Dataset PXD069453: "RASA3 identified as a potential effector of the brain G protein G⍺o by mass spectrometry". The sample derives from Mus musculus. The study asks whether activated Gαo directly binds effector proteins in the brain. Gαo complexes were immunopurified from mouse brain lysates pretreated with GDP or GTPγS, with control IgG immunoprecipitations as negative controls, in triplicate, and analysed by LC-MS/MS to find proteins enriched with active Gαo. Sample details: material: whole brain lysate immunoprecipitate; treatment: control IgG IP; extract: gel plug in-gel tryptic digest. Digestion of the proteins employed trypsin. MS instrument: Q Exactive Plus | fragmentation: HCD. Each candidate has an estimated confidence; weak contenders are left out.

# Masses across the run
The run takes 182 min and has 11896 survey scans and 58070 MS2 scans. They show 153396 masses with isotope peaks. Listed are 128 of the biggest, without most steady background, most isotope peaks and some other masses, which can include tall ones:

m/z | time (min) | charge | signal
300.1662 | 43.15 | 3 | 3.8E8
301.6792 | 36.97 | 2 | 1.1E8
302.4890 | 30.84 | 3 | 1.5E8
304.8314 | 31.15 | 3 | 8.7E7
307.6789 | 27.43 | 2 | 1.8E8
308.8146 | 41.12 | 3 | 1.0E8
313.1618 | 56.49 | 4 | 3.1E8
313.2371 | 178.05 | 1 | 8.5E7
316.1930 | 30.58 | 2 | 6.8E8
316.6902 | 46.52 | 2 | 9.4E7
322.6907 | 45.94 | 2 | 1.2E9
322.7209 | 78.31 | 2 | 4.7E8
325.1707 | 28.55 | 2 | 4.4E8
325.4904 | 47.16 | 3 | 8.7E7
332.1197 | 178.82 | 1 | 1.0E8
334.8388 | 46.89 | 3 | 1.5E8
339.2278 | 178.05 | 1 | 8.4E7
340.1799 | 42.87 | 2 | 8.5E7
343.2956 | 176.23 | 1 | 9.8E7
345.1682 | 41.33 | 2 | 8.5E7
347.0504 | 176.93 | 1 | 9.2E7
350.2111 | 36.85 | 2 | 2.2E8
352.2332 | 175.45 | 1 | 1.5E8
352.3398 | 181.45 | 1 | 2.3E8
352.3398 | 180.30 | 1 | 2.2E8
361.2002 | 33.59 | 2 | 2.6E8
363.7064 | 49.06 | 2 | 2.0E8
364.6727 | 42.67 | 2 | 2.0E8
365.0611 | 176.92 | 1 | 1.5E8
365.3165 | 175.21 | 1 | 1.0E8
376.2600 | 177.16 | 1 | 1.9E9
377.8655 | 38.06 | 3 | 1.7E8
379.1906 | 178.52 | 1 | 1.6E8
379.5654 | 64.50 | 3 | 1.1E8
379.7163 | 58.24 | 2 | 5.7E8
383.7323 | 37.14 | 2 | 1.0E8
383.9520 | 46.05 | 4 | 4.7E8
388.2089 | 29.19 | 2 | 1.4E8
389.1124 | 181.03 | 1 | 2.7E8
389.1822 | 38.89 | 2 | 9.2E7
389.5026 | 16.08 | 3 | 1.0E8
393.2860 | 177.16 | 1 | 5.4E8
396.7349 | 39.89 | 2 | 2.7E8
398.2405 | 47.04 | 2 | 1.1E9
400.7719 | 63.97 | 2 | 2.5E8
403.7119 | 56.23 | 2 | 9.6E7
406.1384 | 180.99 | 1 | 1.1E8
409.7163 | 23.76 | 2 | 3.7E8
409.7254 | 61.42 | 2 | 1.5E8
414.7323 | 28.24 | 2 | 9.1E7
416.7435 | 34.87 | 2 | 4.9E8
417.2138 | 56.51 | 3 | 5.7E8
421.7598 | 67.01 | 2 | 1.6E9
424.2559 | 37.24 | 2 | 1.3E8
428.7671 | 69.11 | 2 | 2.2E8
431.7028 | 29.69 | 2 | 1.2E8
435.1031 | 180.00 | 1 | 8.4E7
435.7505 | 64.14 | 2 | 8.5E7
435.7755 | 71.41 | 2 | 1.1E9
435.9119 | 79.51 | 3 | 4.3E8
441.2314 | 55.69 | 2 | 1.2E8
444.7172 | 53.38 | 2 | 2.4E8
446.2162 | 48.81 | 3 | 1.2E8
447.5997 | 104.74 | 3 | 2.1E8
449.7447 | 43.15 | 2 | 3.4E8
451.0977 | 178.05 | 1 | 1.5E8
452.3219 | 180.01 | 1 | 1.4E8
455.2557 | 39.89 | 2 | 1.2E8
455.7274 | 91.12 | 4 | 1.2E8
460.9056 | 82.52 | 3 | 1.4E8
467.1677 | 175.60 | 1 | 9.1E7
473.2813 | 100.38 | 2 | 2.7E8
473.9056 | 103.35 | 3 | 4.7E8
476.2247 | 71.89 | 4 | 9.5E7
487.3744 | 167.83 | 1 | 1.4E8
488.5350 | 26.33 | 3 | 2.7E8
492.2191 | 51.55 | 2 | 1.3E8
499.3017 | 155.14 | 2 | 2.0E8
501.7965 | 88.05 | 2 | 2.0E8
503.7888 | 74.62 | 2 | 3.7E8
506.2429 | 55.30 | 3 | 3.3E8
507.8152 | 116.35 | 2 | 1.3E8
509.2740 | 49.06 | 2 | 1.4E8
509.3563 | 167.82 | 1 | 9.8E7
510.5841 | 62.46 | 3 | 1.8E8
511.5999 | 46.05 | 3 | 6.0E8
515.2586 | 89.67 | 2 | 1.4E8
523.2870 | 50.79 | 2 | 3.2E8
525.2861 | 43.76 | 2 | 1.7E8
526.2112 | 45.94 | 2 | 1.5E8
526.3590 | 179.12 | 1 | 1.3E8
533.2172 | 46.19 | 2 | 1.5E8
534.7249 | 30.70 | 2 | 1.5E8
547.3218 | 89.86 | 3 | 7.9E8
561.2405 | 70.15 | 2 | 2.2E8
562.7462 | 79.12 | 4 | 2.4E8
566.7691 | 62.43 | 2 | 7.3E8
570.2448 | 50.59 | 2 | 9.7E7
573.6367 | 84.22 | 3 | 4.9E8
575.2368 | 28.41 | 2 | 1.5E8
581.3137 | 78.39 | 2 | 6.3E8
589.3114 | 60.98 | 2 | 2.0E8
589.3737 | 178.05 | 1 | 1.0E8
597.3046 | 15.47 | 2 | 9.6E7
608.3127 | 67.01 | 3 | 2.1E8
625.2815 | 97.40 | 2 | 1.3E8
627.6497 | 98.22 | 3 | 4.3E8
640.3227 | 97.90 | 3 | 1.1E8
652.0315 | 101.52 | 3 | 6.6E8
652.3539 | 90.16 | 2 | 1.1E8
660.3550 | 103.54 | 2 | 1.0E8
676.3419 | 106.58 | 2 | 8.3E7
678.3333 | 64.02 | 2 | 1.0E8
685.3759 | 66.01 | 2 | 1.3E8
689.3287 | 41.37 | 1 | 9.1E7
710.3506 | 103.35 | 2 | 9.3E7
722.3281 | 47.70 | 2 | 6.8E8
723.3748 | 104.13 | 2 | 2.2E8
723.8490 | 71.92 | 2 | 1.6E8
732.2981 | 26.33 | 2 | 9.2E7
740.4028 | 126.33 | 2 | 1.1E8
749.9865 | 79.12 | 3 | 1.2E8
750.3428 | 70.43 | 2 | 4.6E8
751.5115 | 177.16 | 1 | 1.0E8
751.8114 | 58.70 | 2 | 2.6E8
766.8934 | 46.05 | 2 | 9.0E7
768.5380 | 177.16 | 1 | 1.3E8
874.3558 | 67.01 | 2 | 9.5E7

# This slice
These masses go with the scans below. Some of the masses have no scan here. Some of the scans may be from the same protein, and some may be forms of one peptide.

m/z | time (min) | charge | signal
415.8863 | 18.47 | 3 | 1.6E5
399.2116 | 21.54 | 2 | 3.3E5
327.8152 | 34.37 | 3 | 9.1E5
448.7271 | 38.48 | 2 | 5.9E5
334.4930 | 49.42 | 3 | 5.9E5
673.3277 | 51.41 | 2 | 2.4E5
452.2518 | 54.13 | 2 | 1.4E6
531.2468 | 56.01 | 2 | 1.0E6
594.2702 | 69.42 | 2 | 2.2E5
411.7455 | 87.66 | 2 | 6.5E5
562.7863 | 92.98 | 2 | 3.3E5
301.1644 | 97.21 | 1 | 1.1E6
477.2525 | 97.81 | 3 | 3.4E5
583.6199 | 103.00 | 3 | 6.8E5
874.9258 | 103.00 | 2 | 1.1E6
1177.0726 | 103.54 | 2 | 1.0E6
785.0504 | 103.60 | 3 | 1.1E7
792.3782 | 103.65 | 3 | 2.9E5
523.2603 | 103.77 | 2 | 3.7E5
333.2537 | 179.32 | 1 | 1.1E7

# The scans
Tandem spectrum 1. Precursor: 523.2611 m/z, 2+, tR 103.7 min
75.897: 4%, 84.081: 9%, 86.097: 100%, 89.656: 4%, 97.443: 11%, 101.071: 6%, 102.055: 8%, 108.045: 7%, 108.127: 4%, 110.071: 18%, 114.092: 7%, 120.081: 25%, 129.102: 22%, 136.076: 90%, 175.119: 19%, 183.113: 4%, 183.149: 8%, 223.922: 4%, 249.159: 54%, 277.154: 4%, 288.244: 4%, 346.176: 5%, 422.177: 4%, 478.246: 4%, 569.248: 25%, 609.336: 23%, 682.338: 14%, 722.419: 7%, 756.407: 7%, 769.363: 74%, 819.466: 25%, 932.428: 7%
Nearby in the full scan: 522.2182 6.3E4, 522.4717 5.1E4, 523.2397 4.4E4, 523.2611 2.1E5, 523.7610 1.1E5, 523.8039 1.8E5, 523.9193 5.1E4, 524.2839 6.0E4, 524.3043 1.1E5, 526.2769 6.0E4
Assignments:
175.119  y1 +R
422.177  y3 +C(cam)S
569.248  y4 +F
682.338  y5 +L
769.363  y6 +S
932.428  y7 +Y
277.154  b2 +LY
346.176  b3-H2O
249.159  a2
86.097  L/I immonium
120.081  F immonium
136.076  Y immonium
Possible sequences:
1. LYSLFC(cam)SR	99%
From: DDHD domain containing 1 (Ddhd1, F8WIJ5)

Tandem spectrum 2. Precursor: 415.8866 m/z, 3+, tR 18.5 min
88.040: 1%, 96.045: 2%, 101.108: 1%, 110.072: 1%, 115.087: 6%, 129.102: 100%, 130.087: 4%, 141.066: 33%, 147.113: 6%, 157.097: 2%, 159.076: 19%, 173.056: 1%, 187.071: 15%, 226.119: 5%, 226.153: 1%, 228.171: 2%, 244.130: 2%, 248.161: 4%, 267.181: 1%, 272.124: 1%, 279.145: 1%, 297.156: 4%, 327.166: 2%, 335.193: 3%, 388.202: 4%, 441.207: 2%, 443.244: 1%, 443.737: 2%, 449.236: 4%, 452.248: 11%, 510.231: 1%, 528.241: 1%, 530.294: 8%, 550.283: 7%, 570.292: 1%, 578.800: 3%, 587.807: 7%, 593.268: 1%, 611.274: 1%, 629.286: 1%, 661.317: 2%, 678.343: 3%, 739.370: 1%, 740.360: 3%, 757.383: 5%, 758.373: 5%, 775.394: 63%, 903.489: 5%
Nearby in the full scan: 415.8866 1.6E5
Assignments:
147.113  y1 +K
248.161  y2 +T
335.193  y3 +S
449.236  y4 +N
550.283  y5 +T
678.343  y6 +Q
775.394  y7 +P
388.202  y7++
903.489  y8 +K
452.248  y8++
530.294  y10++ +GV
587.807  y11++ +D
187.071  b2 +AD
129.102  y1-H2O
130.087  y1-NH3
661.317  y6-NH3
757.383  y7-H2O
758.373  y7-NH3
443.244  y8-H2O++
443.737  y8-NH3++
578.800  y11-H2O++
159.076  a2
157.097  internal-GV
173.056  internal-DG
226.119  internal-PQ
226.153  internal-KP
228.171  internal-VK
272.124  internal-DGV
327.166  internal-PQT
441.207  internal-PQTN
528.241  internal-PQTNS
629.286  internal-PQTNST
88.040  D immonium
101.108  K immonium
Possible sequences:
1. ADGVKPQTNSTK	99%
From: Calcium/calmodulin-dependent protein kinase type II subunit beta (Camk2b, P28652)

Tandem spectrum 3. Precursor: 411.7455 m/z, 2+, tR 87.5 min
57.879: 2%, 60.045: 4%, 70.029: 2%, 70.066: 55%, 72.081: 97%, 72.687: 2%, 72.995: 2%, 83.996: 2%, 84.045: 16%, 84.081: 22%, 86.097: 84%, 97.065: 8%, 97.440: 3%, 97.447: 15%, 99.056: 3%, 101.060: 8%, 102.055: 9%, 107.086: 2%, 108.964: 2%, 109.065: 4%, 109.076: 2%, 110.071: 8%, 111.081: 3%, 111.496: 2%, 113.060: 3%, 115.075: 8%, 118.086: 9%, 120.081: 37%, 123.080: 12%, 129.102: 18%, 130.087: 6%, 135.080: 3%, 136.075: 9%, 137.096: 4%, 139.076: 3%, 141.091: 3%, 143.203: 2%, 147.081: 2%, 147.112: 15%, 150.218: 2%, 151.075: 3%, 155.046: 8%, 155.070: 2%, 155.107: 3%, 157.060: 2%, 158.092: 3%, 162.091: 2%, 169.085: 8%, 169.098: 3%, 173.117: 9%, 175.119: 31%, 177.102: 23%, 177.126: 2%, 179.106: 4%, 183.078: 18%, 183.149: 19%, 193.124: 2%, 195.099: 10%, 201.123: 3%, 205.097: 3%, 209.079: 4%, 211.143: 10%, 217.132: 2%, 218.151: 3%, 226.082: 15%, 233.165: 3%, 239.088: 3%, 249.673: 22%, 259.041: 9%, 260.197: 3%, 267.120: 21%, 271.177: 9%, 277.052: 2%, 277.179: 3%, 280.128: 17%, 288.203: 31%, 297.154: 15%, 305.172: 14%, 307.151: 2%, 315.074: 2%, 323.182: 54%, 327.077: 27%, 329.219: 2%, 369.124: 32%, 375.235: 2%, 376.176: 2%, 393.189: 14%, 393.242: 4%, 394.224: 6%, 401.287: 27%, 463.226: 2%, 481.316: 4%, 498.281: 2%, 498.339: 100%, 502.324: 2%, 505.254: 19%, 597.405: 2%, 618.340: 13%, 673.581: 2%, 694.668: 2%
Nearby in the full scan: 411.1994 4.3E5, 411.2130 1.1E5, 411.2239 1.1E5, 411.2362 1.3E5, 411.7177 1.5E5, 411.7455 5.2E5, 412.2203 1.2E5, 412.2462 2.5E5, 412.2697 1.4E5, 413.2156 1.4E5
Assignments:
175.119  y1 +R
288.203  y2 +I
401.287  y3 +I
498.339  y4 +P
249.673  y4++
597.405  y5 +V
226.082  b2 +(pyro)-QN
158.092  y1-NH3
271.177  y2-NH3
481.316  y4-NH3
84.045  a1
297.154  a3
183.149  internal-PI-CO
211.143  internal-PI
70.066  P immonium
72.081  V immonium
86.097  L/I immonium
Possible sequences:
1. (pyro)-QNVPIIR	99%
From: Vacuolar protein sorting-associated protein 53 homolog (Vps53, Q8CCB4)

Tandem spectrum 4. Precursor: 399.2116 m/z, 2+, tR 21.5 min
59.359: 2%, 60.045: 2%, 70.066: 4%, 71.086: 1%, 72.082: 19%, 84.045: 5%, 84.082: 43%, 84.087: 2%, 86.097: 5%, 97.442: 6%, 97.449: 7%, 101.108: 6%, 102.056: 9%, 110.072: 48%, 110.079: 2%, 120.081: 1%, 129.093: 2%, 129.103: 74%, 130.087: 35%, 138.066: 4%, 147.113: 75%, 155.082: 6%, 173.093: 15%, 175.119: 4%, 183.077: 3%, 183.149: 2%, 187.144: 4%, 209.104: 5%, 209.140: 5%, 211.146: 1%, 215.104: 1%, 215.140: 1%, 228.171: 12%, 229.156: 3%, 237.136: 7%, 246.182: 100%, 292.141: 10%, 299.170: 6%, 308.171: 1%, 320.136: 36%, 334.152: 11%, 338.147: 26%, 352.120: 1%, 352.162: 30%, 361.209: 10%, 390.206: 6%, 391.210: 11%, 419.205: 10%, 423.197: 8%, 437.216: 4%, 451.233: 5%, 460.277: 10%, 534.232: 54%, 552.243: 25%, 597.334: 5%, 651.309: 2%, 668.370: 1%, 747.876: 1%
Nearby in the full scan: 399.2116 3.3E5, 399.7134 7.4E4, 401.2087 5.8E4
Assignments:
147.113  y1 +K
246.182  y2 +V
361.209  y3 +D
460.277  y4 +V
597.334  y5 +H
299.170  y5++
668.370  y6 +A
338.147  b3 +EAH
437.216  b4 +V
552.243  b5 +D
651.309  b6 +V
129.103  y1-H2O
130.087  y1-NH3
228.171  y2-H2O
229.156  y2-NH3
183.077  b2-H2O
320.136  b3-H2O
419.205  b4-H2O
534.232  b5-H2O
102.056  a1
173.093  a2
390.206  precursor-H2O++
209.104  internal-AH
209.140  internal-HV-CO
215.104  internal-VD
237.136  internal-HV
308.171  internal-AHV
352.162  internal-HVD
423.197  internal-AHVD
451.233  internal-HVDV
72.082  V immonium
84.045  E-H2O immonium
84.082  K-NH3 immonium
101.108  K immonium
110.072  H immonium
Possible sequences:
1. EAHVDVK	99%
From: Succinate--CoA ligase [ADP-forming] subunit beta, mitochondrial (Sucla2, Q9Z2I9) (or a close relative)

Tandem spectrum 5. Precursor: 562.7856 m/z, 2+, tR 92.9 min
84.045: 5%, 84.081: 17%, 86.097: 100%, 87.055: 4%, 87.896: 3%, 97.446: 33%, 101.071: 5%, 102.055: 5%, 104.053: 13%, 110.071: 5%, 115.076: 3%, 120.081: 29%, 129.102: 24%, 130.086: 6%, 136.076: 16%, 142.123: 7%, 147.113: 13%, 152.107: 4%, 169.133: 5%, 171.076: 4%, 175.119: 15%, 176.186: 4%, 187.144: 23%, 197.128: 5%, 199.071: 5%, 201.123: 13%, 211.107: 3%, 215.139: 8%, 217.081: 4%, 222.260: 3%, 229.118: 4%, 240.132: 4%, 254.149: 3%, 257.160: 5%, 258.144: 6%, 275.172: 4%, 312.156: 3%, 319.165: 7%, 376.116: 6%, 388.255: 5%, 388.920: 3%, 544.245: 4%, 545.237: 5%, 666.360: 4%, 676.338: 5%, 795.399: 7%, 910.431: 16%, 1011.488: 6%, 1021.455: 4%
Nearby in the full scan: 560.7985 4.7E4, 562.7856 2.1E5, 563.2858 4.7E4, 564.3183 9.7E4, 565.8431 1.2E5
Assignments:
147.113  y1 +K
275.172  y2 +Q
388.255  y3 +L
666.360  y5 +MF
795.399  y6 +E
910.431  y7 +D
1011.488  y8 +T
215.139  b2 +LT
129.102  y1-H2O
130.086  y1-NH3
257.160  y2-H2O
258.144  y2-NH3
197.128  b2-H2O
312.156  b3-H2O
187.144  a2
199.071  internal-TD-H2O
217.081  internal-TD
376.116  internal-DEM
84.045  E-H2O immonium
84.081  K-NH3 immonium
86.097  L/I immonium
101.071  Q immonium
102.055  E immonium
104.053  M immonium
120.081  F immonium
Possible sequences:
1. LTDEMFLQK	99%
From: Protein phosphatase 1F (Ppm1f, Q8CGA0)

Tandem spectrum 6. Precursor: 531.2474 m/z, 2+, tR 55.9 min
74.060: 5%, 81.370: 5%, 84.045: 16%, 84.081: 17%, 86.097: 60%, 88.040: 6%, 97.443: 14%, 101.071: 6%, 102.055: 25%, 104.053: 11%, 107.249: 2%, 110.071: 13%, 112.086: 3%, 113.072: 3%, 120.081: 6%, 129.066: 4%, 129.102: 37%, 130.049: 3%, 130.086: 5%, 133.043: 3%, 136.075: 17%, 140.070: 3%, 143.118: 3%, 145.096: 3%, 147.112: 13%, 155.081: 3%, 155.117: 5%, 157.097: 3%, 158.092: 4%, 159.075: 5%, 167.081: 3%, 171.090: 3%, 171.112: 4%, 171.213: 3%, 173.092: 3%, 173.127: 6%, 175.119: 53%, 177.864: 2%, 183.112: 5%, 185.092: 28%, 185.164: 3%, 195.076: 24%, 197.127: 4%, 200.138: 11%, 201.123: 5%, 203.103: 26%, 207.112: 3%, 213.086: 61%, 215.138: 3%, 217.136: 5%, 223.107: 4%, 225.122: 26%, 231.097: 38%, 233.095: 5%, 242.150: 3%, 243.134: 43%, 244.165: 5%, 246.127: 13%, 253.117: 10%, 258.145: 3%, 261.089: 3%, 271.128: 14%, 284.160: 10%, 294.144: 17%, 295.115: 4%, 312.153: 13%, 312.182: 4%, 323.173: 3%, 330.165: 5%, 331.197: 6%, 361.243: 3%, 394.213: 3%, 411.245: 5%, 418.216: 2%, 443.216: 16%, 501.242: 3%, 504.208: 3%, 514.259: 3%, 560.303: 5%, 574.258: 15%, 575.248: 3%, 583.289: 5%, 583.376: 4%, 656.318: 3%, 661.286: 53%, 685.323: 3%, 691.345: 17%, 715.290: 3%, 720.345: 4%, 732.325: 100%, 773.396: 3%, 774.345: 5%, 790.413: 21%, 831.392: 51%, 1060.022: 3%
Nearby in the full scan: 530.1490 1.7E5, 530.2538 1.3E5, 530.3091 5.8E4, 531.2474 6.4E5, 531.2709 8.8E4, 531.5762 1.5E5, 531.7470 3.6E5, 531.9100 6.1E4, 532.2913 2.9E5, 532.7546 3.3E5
Assignments:
175.119  y1 +R
443.216  y3 +MH
574.258  y4 +M
661.286  y5 +S
732.325  y6 +A
831.392  y7 +V
130.049  b1 +(ac)-S
231.097  b2 +T
330.165  b3 +V
158.092  y1-NH3
715.290  y6-NH3
213.086  b2-H2O
312.153  b3-H2O
102.055  a1
203.103  a2
143.118  internal-VA-CO
159.075  internal-AS
171.112  internal-VA
173.127  internal-TV-CO
183.112  internal-TV-H2O
201.123  internal-TV
258.145  internal-VAS
74.060  T immonium
104.053  M immonium
110.071  H immonium
112.086  R-NH3 immonium
Possible sequences:
1. (ac)-STVASMMHR	80%
From: Calcium/calmodulin-dependent protein kinase type II subunit beta (Camk2b, P28652) (or a close relative), if the peptide is right

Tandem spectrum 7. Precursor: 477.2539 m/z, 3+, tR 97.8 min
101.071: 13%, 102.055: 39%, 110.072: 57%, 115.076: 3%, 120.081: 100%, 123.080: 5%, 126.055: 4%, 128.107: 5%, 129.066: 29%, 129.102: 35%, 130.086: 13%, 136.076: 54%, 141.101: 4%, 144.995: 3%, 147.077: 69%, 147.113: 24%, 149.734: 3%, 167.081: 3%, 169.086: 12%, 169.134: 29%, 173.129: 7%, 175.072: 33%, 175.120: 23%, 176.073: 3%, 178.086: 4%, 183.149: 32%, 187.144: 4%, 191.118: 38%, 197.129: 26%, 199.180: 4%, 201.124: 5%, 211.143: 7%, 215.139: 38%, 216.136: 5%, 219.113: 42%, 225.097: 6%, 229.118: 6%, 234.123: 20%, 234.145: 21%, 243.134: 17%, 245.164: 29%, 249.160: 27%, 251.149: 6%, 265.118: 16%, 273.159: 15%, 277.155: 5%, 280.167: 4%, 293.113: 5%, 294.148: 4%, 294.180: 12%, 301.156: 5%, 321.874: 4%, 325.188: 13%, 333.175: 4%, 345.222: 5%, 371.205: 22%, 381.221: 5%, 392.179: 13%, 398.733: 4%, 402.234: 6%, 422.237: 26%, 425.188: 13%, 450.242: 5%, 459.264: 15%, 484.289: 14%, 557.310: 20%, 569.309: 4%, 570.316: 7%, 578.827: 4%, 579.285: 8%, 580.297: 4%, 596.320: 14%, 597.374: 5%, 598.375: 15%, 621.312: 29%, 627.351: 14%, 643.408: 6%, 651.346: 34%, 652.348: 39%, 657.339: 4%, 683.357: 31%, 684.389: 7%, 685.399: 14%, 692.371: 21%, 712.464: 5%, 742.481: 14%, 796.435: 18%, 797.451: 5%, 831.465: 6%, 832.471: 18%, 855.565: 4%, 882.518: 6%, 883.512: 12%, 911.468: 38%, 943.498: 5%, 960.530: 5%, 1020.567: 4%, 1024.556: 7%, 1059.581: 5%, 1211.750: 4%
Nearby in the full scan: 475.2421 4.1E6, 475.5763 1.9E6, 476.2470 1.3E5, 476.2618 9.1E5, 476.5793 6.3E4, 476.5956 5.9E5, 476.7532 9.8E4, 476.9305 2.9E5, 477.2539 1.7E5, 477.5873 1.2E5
Assignments:
175.120  y1 +R
345.222  y3 +GL
459.264  y4 +N
596.320  y5 +H
683.357  y6 +S
796.435  y7 +L
398.733  y7++
911.468  y8 +D
1024.556  y9 +L
243.134  b2 +IE
333.175  y6-H2O++
215.139  a2
392.179  internal-YLD
102.055  E immonium
110.072  H immonium
136.076  Y immonium
Possible sequences:
1. IEYLDLSHNGLR	99%
From: Nischarin (Nisch, Q80TM9)

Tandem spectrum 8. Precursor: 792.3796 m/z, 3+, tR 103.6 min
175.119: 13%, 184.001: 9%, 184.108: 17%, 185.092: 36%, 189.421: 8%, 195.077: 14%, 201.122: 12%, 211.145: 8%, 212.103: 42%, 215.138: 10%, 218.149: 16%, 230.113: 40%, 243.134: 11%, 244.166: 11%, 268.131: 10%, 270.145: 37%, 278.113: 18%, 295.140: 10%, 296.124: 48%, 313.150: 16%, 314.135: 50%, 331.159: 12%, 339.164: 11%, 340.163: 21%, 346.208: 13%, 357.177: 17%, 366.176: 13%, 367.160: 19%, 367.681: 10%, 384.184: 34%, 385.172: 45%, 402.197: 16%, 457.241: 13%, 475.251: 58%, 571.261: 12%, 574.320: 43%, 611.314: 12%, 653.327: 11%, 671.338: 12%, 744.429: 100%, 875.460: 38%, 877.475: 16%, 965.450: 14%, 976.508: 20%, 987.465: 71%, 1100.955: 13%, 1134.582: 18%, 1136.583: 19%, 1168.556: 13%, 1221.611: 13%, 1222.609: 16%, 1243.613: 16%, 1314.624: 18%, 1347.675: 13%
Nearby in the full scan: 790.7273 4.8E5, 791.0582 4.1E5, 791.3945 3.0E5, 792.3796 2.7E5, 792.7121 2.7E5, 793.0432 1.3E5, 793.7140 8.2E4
Assignments: none made
Possible sequences: unknown

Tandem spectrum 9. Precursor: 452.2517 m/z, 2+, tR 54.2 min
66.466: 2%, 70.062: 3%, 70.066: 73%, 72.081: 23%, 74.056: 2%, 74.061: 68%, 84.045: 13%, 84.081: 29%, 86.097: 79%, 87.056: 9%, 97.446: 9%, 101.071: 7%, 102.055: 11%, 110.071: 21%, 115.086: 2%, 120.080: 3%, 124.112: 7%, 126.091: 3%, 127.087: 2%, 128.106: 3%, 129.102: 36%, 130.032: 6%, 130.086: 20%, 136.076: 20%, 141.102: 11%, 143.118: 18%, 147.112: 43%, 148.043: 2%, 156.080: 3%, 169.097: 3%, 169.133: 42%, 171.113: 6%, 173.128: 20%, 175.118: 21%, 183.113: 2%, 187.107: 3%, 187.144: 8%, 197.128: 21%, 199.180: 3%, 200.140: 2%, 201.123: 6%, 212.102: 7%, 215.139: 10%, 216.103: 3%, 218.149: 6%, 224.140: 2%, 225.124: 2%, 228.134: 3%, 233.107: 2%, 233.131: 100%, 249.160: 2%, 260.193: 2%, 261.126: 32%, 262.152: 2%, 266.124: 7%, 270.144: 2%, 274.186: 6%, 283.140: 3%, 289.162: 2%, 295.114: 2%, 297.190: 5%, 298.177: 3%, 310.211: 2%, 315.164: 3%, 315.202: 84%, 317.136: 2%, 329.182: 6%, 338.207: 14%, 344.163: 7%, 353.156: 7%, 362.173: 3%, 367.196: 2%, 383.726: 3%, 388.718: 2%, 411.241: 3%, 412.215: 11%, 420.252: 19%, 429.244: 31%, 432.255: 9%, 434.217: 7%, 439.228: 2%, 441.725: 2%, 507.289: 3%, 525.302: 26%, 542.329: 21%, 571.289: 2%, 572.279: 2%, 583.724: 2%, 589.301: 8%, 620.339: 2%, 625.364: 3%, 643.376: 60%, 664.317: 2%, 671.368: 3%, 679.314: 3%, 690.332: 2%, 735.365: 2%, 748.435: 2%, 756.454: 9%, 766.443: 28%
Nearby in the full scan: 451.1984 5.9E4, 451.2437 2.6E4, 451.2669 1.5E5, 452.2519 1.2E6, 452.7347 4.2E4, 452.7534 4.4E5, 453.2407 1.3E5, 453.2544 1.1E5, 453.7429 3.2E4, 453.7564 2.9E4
Assignments:
147.112  y1 +K
218.149  y2 +A
315.202  y3 +P
429.244  y4 +N
542.329  y5 +I
643.376  y6 +T
756.454  y7 +L
261.126  b2 +M(ox)L
362.173  b3 +T
589.301  b5 +IN
129.102  y1-H2O
130.086  y1-NH3
200.140  y2-H2O
201.123  y2-NH3
297.190  y3-H2O
298.177  y3-NH3
412.215  y4-NH3
525.302  y5-NH3
625.364  y6-H2O
197.128  b2-CH4SO
344.163  b3-H2O
571.289  b5-H2O
572.279  b5-NH3
233.131  a2
420.252  precursor-CH4SO++
141.102  internal-PA-CO
169.097  internal-PA
187.144  internal-LT-CO
212.102  internal-NP
215.139  internal-LT
228.134  internal-IN
283.140  internal-NPA
329.182  internal-TIN
70.066  P immonium
74.061  T immonium
84.081  K-NH3 immonium
86.097  L/I immonium
87.056  N immonium
Possible sequences:
1. M(ox)LTINPAK	99%
From: Calcium/calmodulin-dependent protein kinase type II subunit beta (Camk2b, P28652) (or a close relative)

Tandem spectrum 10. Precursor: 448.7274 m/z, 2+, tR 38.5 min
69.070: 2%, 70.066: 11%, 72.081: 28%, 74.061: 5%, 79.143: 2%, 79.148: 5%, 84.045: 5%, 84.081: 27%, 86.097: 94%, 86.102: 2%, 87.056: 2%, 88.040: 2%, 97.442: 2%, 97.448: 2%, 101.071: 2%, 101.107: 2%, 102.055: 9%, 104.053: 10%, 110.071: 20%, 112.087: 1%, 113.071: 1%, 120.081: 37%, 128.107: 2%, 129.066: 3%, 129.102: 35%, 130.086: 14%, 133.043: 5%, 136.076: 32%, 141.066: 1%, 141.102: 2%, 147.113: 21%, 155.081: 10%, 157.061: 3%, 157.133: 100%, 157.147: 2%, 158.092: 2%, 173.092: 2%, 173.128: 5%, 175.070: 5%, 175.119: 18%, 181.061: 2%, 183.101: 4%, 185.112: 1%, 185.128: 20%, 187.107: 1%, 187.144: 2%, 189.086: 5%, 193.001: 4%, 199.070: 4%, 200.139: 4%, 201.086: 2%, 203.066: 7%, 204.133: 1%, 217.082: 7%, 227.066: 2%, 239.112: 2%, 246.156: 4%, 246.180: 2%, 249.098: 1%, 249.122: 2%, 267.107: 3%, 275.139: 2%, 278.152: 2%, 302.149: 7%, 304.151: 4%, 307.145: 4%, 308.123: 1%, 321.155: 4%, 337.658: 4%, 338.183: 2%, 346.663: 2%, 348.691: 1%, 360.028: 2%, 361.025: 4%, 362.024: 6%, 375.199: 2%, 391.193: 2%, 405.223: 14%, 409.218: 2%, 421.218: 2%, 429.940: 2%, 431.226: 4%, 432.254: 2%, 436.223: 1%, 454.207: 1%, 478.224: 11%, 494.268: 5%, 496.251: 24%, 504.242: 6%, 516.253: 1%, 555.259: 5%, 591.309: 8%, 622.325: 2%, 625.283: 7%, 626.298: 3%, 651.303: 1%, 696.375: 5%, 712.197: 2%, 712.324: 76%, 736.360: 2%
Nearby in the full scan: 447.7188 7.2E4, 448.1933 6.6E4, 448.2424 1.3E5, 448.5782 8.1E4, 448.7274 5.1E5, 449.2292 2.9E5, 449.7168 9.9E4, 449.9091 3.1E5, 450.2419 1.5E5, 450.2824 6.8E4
Assignments:
175.119  y1 +R
246.156  y2 +A
409.218  y3 +Y
496.251  y4 +S
712.324  y6 +SE
185.128  b2 +AL
651.303  b6
158.092  y1-NH3
157.133  a2
189.086  internal-SE-CO
199.070  internal-SE-H2O
217.082  internal-SE
84.045  E-H2O immonium
86.097  L/I immonium
102.055  E immonium
112.087  R-NH3 immonium
136.076  Y immonium
Possible sequences:
1. ALSESYAR	99%
From: Bromodomain containing 3, opposite strand (Brd3os, A0A1B0GRB6)

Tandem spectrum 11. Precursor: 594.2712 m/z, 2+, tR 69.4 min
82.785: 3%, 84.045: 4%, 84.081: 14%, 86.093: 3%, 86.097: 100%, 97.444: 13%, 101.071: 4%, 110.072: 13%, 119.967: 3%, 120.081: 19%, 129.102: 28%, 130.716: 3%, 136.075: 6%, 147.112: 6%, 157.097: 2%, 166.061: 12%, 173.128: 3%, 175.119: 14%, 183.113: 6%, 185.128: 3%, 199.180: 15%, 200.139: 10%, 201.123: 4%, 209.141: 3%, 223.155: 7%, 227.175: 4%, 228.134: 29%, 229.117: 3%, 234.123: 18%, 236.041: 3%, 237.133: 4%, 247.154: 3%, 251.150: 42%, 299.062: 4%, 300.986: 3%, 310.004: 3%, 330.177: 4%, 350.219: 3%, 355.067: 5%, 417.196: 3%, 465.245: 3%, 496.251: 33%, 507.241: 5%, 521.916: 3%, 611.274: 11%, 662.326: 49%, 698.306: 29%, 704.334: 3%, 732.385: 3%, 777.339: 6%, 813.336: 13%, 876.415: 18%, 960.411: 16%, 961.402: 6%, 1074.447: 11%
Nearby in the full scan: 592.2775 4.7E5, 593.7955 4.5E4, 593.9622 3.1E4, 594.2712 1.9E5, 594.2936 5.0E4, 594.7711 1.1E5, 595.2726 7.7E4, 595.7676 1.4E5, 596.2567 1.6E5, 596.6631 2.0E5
Assignments:
175.119  y1 +R
496.251  y4 +SAY
611.274  y5 +N(deam)
698.306  y6 +S
813.336  y7 +D
960.411  y8 +F
1074.447  y9 +N
228.134  b2 +IN
200.139  a2
86.097  L/I immonium
120.081  F immonium
136.075  Y immonium
Possible sequences:
1. INFDSN(deam)SAYR	99%
From: Succinate--CoA ligase [ADP-forming] subunit beta, mitochondrial (Sucla2, Q9Z2I9)

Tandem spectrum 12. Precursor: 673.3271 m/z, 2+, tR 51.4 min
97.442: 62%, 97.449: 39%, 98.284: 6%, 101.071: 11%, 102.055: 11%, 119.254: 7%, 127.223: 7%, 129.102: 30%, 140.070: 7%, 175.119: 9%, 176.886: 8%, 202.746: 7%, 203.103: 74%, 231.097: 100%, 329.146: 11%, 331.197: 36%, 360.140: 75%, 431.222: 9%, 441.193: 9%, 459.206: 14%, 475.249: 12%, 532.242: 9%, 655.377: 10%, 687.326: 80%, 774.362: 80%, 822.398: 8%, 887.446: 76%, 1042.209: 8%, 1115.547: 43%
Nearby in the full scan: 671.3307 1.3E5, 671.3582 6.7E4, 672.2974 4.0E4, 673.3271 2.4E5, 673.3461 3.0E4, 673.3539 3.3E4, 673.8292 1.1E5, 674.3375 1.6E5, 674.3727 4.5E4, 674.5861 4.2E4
Assignments:
331.197  y3 +PSK
475.249  y5 +GS
687.326  y7 +PD
774.362  y8 +S
887.446  y9 +L
1115.547  y11 +EV
231.097  b2 +TE
360.140  b3 +E
459.206  b4 +V
129.102  y1-H2O
441.193  b4-H2O
203.103  a2
329.146  internal-GSPS
102.055  E immonium
Possible sequences:
1. TEEVLSPDGSPSK	99%
From: Gamma-adducin (Add3, Q9QYB5)

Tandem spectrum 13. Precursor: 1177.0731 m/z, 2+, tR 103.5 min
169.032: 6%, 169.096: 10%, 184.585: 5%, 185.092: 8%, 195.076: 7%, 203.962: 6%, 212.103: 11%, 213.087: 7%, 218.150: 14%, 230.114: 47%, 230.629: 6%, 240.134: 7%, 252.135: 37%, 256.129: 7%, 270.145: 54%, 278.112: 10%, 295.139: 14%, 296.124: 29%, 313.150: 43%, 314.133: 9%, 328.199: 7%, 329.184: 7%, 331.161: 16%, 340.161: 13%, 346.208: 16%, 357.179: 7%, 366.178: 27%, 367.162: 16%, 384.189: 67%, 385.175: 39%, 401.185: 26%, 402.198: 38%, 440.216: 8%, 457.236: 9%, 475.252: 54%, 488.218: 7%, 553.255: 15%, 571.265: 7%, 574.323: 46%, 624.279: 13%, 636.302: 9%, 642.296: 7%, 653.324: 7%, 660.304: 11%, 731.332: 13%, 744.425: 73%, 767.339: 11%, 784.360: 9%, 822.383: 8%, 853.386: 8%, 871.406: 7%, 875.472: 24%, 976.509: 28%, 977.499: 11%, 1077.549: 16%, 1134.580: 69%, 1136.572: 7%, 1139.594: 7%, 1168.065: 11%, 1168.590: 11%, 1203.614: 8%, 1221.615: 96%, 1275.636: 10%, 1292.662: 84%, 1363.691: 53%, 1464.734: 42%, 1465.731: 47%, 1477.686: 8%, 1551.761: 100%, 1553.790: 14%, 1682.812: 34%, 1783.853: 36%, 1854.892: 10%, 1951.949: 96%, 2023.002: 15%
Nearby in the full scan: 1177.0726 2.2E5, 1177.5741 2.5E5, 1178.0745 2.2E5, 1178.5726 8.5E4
Assignments:
218.150  y2 +AK
346.208  y3 +Q
475.252  y4 +E
574.323  y5 +V
744.425  y7 +GL
875.472  y8 +M
976.509  y9 +T
1134.580  y11 +GT
1221.615  y12 +S
1292.662  y13 +A
1363.691  y14 +A
1464.734  y15 +T
1551.761  y16 +S
1682.812  y17 +M
1783.853  y18 +T
1854.892  y19 +A
1951.949  y20 +P
2023.002  y21 +A
230.114  b2 +QT
331.161  b3 +T
402.198  b4 +A
328.199  y3-H2O
329.184  y3-NH3
457.236  y4-H2O
1203.614  y12-H2O
1275.636  y13-NH3
212.103  b2-H2O
213.087  b2-NH3
313.150  b3-H2O
314.133  b3-NH3
384.189  b4-H2O
385.175  b4-NH3
553.255  b6-NH3
653.324  b7-H2O
784.360  b8-H2O
871.406  b9-H2O
1168.065  precursor-H2O++
169.096  internal-AP
240.134  internal-APA
252.135  internal-TAP-H2O
270.145  internal-TAP
357.179  internal-VEQ
401.185  internal-PATM
488.218  internal-PATMS
1465.731  y15 isotope
Possible sequences:
1. QTTAPATMSTAASGTTMGLVEQAK	99%
From: Calcium/calmodulin-dependent protein kinase type II subunit beta (Camk2b, P28652)

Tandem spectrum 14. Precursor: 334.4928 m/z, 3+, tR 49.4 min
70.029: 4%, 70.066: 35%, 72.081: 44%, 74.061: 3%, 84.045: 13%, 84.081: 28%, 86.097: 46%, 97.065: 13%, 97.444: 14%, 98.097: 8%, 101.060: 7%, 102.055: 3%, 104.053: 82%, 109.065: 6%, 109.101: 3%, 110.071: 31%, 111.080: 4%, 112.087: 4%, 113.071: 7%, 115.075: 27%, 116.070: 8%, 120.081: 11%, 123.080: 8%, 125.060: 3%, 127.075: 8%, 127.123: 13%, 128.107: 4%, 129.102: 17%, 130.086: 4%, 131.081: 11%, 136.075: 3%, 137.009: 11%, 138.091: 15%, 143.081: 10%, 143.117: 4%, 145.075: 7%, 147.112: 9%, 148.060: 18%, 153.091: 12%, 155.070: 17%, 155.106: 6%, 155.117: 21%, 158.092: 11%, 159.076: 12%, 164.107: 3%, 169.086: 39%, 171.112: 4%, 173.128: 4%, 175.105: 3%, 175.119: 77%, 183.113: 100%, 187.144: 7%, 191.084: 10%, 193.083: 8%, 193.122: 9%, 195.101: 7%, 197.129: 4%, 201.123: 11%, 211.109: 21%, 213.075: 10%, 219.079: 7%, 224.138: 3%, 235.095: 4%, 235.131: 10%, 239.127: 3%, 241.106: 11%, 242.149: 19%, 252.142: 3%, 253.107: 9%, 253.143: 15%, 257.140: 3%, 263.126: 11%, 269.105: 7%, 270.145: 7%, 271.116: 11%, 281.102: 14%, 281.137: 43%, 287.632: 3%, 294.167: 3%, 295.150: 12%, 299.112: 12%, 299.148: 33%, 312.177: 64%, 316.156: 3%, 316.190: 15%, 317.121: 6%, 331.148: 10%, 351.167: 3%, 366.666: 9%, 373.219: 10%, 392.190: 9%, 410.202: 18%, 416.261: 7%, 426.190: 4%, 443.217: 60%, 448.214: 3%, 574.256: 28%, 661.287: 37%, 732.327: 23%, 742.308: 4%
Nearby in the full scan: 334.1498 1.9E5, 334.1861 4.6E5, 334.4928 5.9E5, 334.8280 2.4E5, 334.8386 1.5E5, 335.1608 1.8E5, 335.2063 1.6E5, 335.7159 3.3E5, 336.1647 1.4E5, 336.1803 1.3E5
Assignments:
175.119  y1 +R
312.177  y2 +H
443.217  y3 +M
574.256  y4 +M
287.632  y4++
661.287  y5 +S
331.148  y5++
732.327  y6 +A
366.666  y6++
270.145  b3 +ST(-h2o)V
158.092  y1-NH3
294.167  y2-H2O
295.150  y2-NH3
426.190  y3-NH3
410.202  b5-H2O
143.081  a2
242.149  a3
72.081  V immonium
104.053  M immonium
110.071  H immonium
112.087  R-NH3 immonium
Possible sequences:
1. ST(-h2o)VASMMHR	65%
2. S(-h2o)TVASMMHR	25%
The doubt is over which residue is modified.
From: Calcium/calmodulin-dependent protein kinase type II subunit beta (Camk2b, P28652) (or a close relative)

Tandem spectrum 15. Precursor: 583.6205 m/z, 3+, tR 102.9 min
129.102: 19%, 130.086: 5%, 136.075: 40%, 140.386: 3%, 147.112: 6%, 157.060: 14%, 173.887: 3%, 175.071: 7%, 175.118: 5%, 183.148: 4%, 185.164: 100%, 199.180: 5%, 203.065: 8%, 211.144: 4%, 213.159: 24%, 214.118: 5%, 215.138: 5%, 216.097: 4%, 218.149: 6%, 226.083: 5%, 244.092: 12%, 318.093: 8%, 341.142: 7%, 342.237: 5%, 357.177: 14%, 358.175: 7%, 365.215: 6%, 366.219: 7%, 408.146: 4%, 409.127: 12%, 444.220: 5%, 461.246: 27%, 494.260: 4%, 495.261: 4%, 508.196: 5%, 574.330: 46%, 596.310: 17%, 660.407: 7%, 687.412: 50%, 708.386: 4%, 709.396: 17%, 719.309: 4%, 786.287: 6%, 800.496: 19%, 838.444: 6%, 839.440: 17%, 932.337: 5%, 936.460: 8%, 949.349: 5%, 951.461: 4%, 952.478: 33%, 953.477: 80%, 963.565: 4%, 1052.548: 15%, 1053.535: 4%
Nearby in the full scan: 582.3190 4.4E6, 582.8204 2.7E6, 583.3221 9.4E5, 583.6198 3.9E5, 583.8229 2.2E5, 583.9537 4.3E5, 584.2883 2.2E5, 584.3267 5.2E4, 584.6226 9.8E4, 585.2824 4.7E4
Assignments:
175.118  y1 +R
461.246  y4 +NTA
574.330  y5 +L
687.412  y6 +I
800.496  y7 +L
963.565  y8 +Y
203.065  b2 +SD
318.093  b3 +D
786.287  b7
949.349  b8 +Y
444.220  y4-NH3
175.071  a2
341.142  internal-PDQ
136.075  Y immonium
Possible sequences:
1. SDDPDQQYLILNTAR	99%
From: Vacuolar protein sorting-associated protein 35 (Vps35, Q9EQH3)

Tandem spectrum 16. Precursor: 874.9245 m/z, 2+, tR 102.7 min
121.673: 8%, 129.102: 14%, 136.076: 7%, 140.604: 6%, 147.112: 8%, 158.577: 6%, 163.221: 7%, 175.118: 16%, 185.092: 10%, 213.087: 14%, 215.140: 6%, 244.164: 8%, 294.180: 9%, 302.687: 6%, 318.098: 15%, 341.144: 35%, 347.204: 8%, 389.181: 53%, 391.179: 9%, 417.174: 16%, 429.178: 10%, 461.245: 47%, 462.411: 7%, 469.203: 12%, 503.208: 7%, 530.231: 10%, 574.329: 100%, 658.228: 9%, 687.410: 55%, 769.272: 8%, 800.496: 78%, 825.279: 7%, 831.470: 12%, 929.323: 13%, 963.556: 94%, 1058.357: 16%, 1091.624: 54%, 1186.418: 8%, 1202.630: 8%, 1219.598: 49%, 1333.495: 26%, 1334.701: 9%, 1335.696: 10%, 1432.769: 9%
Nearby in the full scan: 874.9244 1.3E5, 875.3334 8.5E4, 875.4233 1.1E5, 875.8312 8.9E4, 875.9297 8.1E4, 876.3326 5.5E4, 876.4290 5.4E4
The same neutral mass as scan 15, at another charge and at about the same time. The peaks in common include that scan's b3, y1, y4, y5, y6, y7 and y8.
Assignments:
175.118  y1 +R
347.204  y3 +TA
461.245  y4 +N
574.329  y5 +L
687.410  y6 +I
800.496  y7 +L
963.556  y8 +Y
1091.624  y9 +Q
1334.701  y11 +DQ
318.098  b3 +SDD
658.228  b6 +PDQ
1202.630  y10-NH3
769.272  b7-NH3
185.092  internal-DP-CO
213.087  internal-DP
341.144  internal-PDQ
469.203  internal-PDQQ
136.076  Y immonium
1335.696  y11 isotope
Possible sequences:
1. SDDPDQQYLILNTAR	99%
From: Vacuolar protein sorting-associated protein 35 (Vps35, Q9EQH3)

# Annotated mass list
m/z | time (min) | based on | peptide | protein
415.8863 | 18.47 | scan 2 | ADGVKPQTNSTK | Camk2b
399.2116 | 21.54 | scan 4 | EAHVDVK | Sucla2 (or a close relative)
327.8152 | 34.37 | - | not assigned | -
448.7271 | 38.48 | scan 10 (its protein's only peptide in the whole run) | ALSESYAR | Brd3os (rests on one peptide)
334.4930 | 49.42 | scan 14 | ST(-h2o)VASMMHR (site uncertain) | Camk2b (or a close relative)
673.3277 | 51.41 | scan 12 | TEEVLSPDGSPSK | Add3
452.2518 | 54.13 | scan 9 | M(ox)LTINPAK | Camk2b (or a close relative)
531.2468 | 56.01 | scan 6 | (ac)-STVASMMHR (uncertain) | Camk2b (or a close relative), if the peptide is right
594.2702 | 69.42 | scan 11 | INFDSN(deam)SAYR | Sucla2
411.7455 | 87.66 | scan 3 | (pyro)-QNVPIIR | Vps53
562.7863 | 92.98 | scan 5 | LTDEMFLQK | Ppm1f
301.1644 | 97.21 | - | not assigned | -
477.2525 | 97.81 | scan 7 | IEYLDLSHNGLR | Nisch
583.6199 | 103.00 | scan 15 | SDDPDQQYLILNTAR | Vps35
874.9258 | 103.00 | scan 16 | SDDPDQQYLILNTAR | Vps35
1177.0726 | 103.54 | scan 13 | QTTAPATMSTAASGTTMGLVEQAK | Camk2b
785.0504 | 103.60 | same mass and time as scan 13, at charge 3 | QTTAPATMSTAASGTTMGLVEQAK | Camk2b
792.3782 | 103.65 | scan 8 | not assigned | -
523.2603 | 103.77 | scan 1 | LYSLFC(cam)SR | Ddhd1
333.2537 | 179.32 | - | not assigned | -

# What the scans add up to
- Scans 2, 9, 13 and 14: 4 peptides of Calcium/calmodulin-dependent protein kinase type II subunit beta (Camk2b, P28652). These scans cover residues 252-259, 276-284, 319-342 and 349-360 of its 542 residues. 2 of the peptides could also come from a close relative. Scan 6 may belong here too.
- Scans 4 and 11: 2 peptides of Succinate--CoA ligase [ADP-forming] subunit beta, mitochondrial (Sucla2, Q9Z2I9). These scans cover residues 275-284 and 452-458 of its 463 residues. 1 of the peptides could also come from a close relative.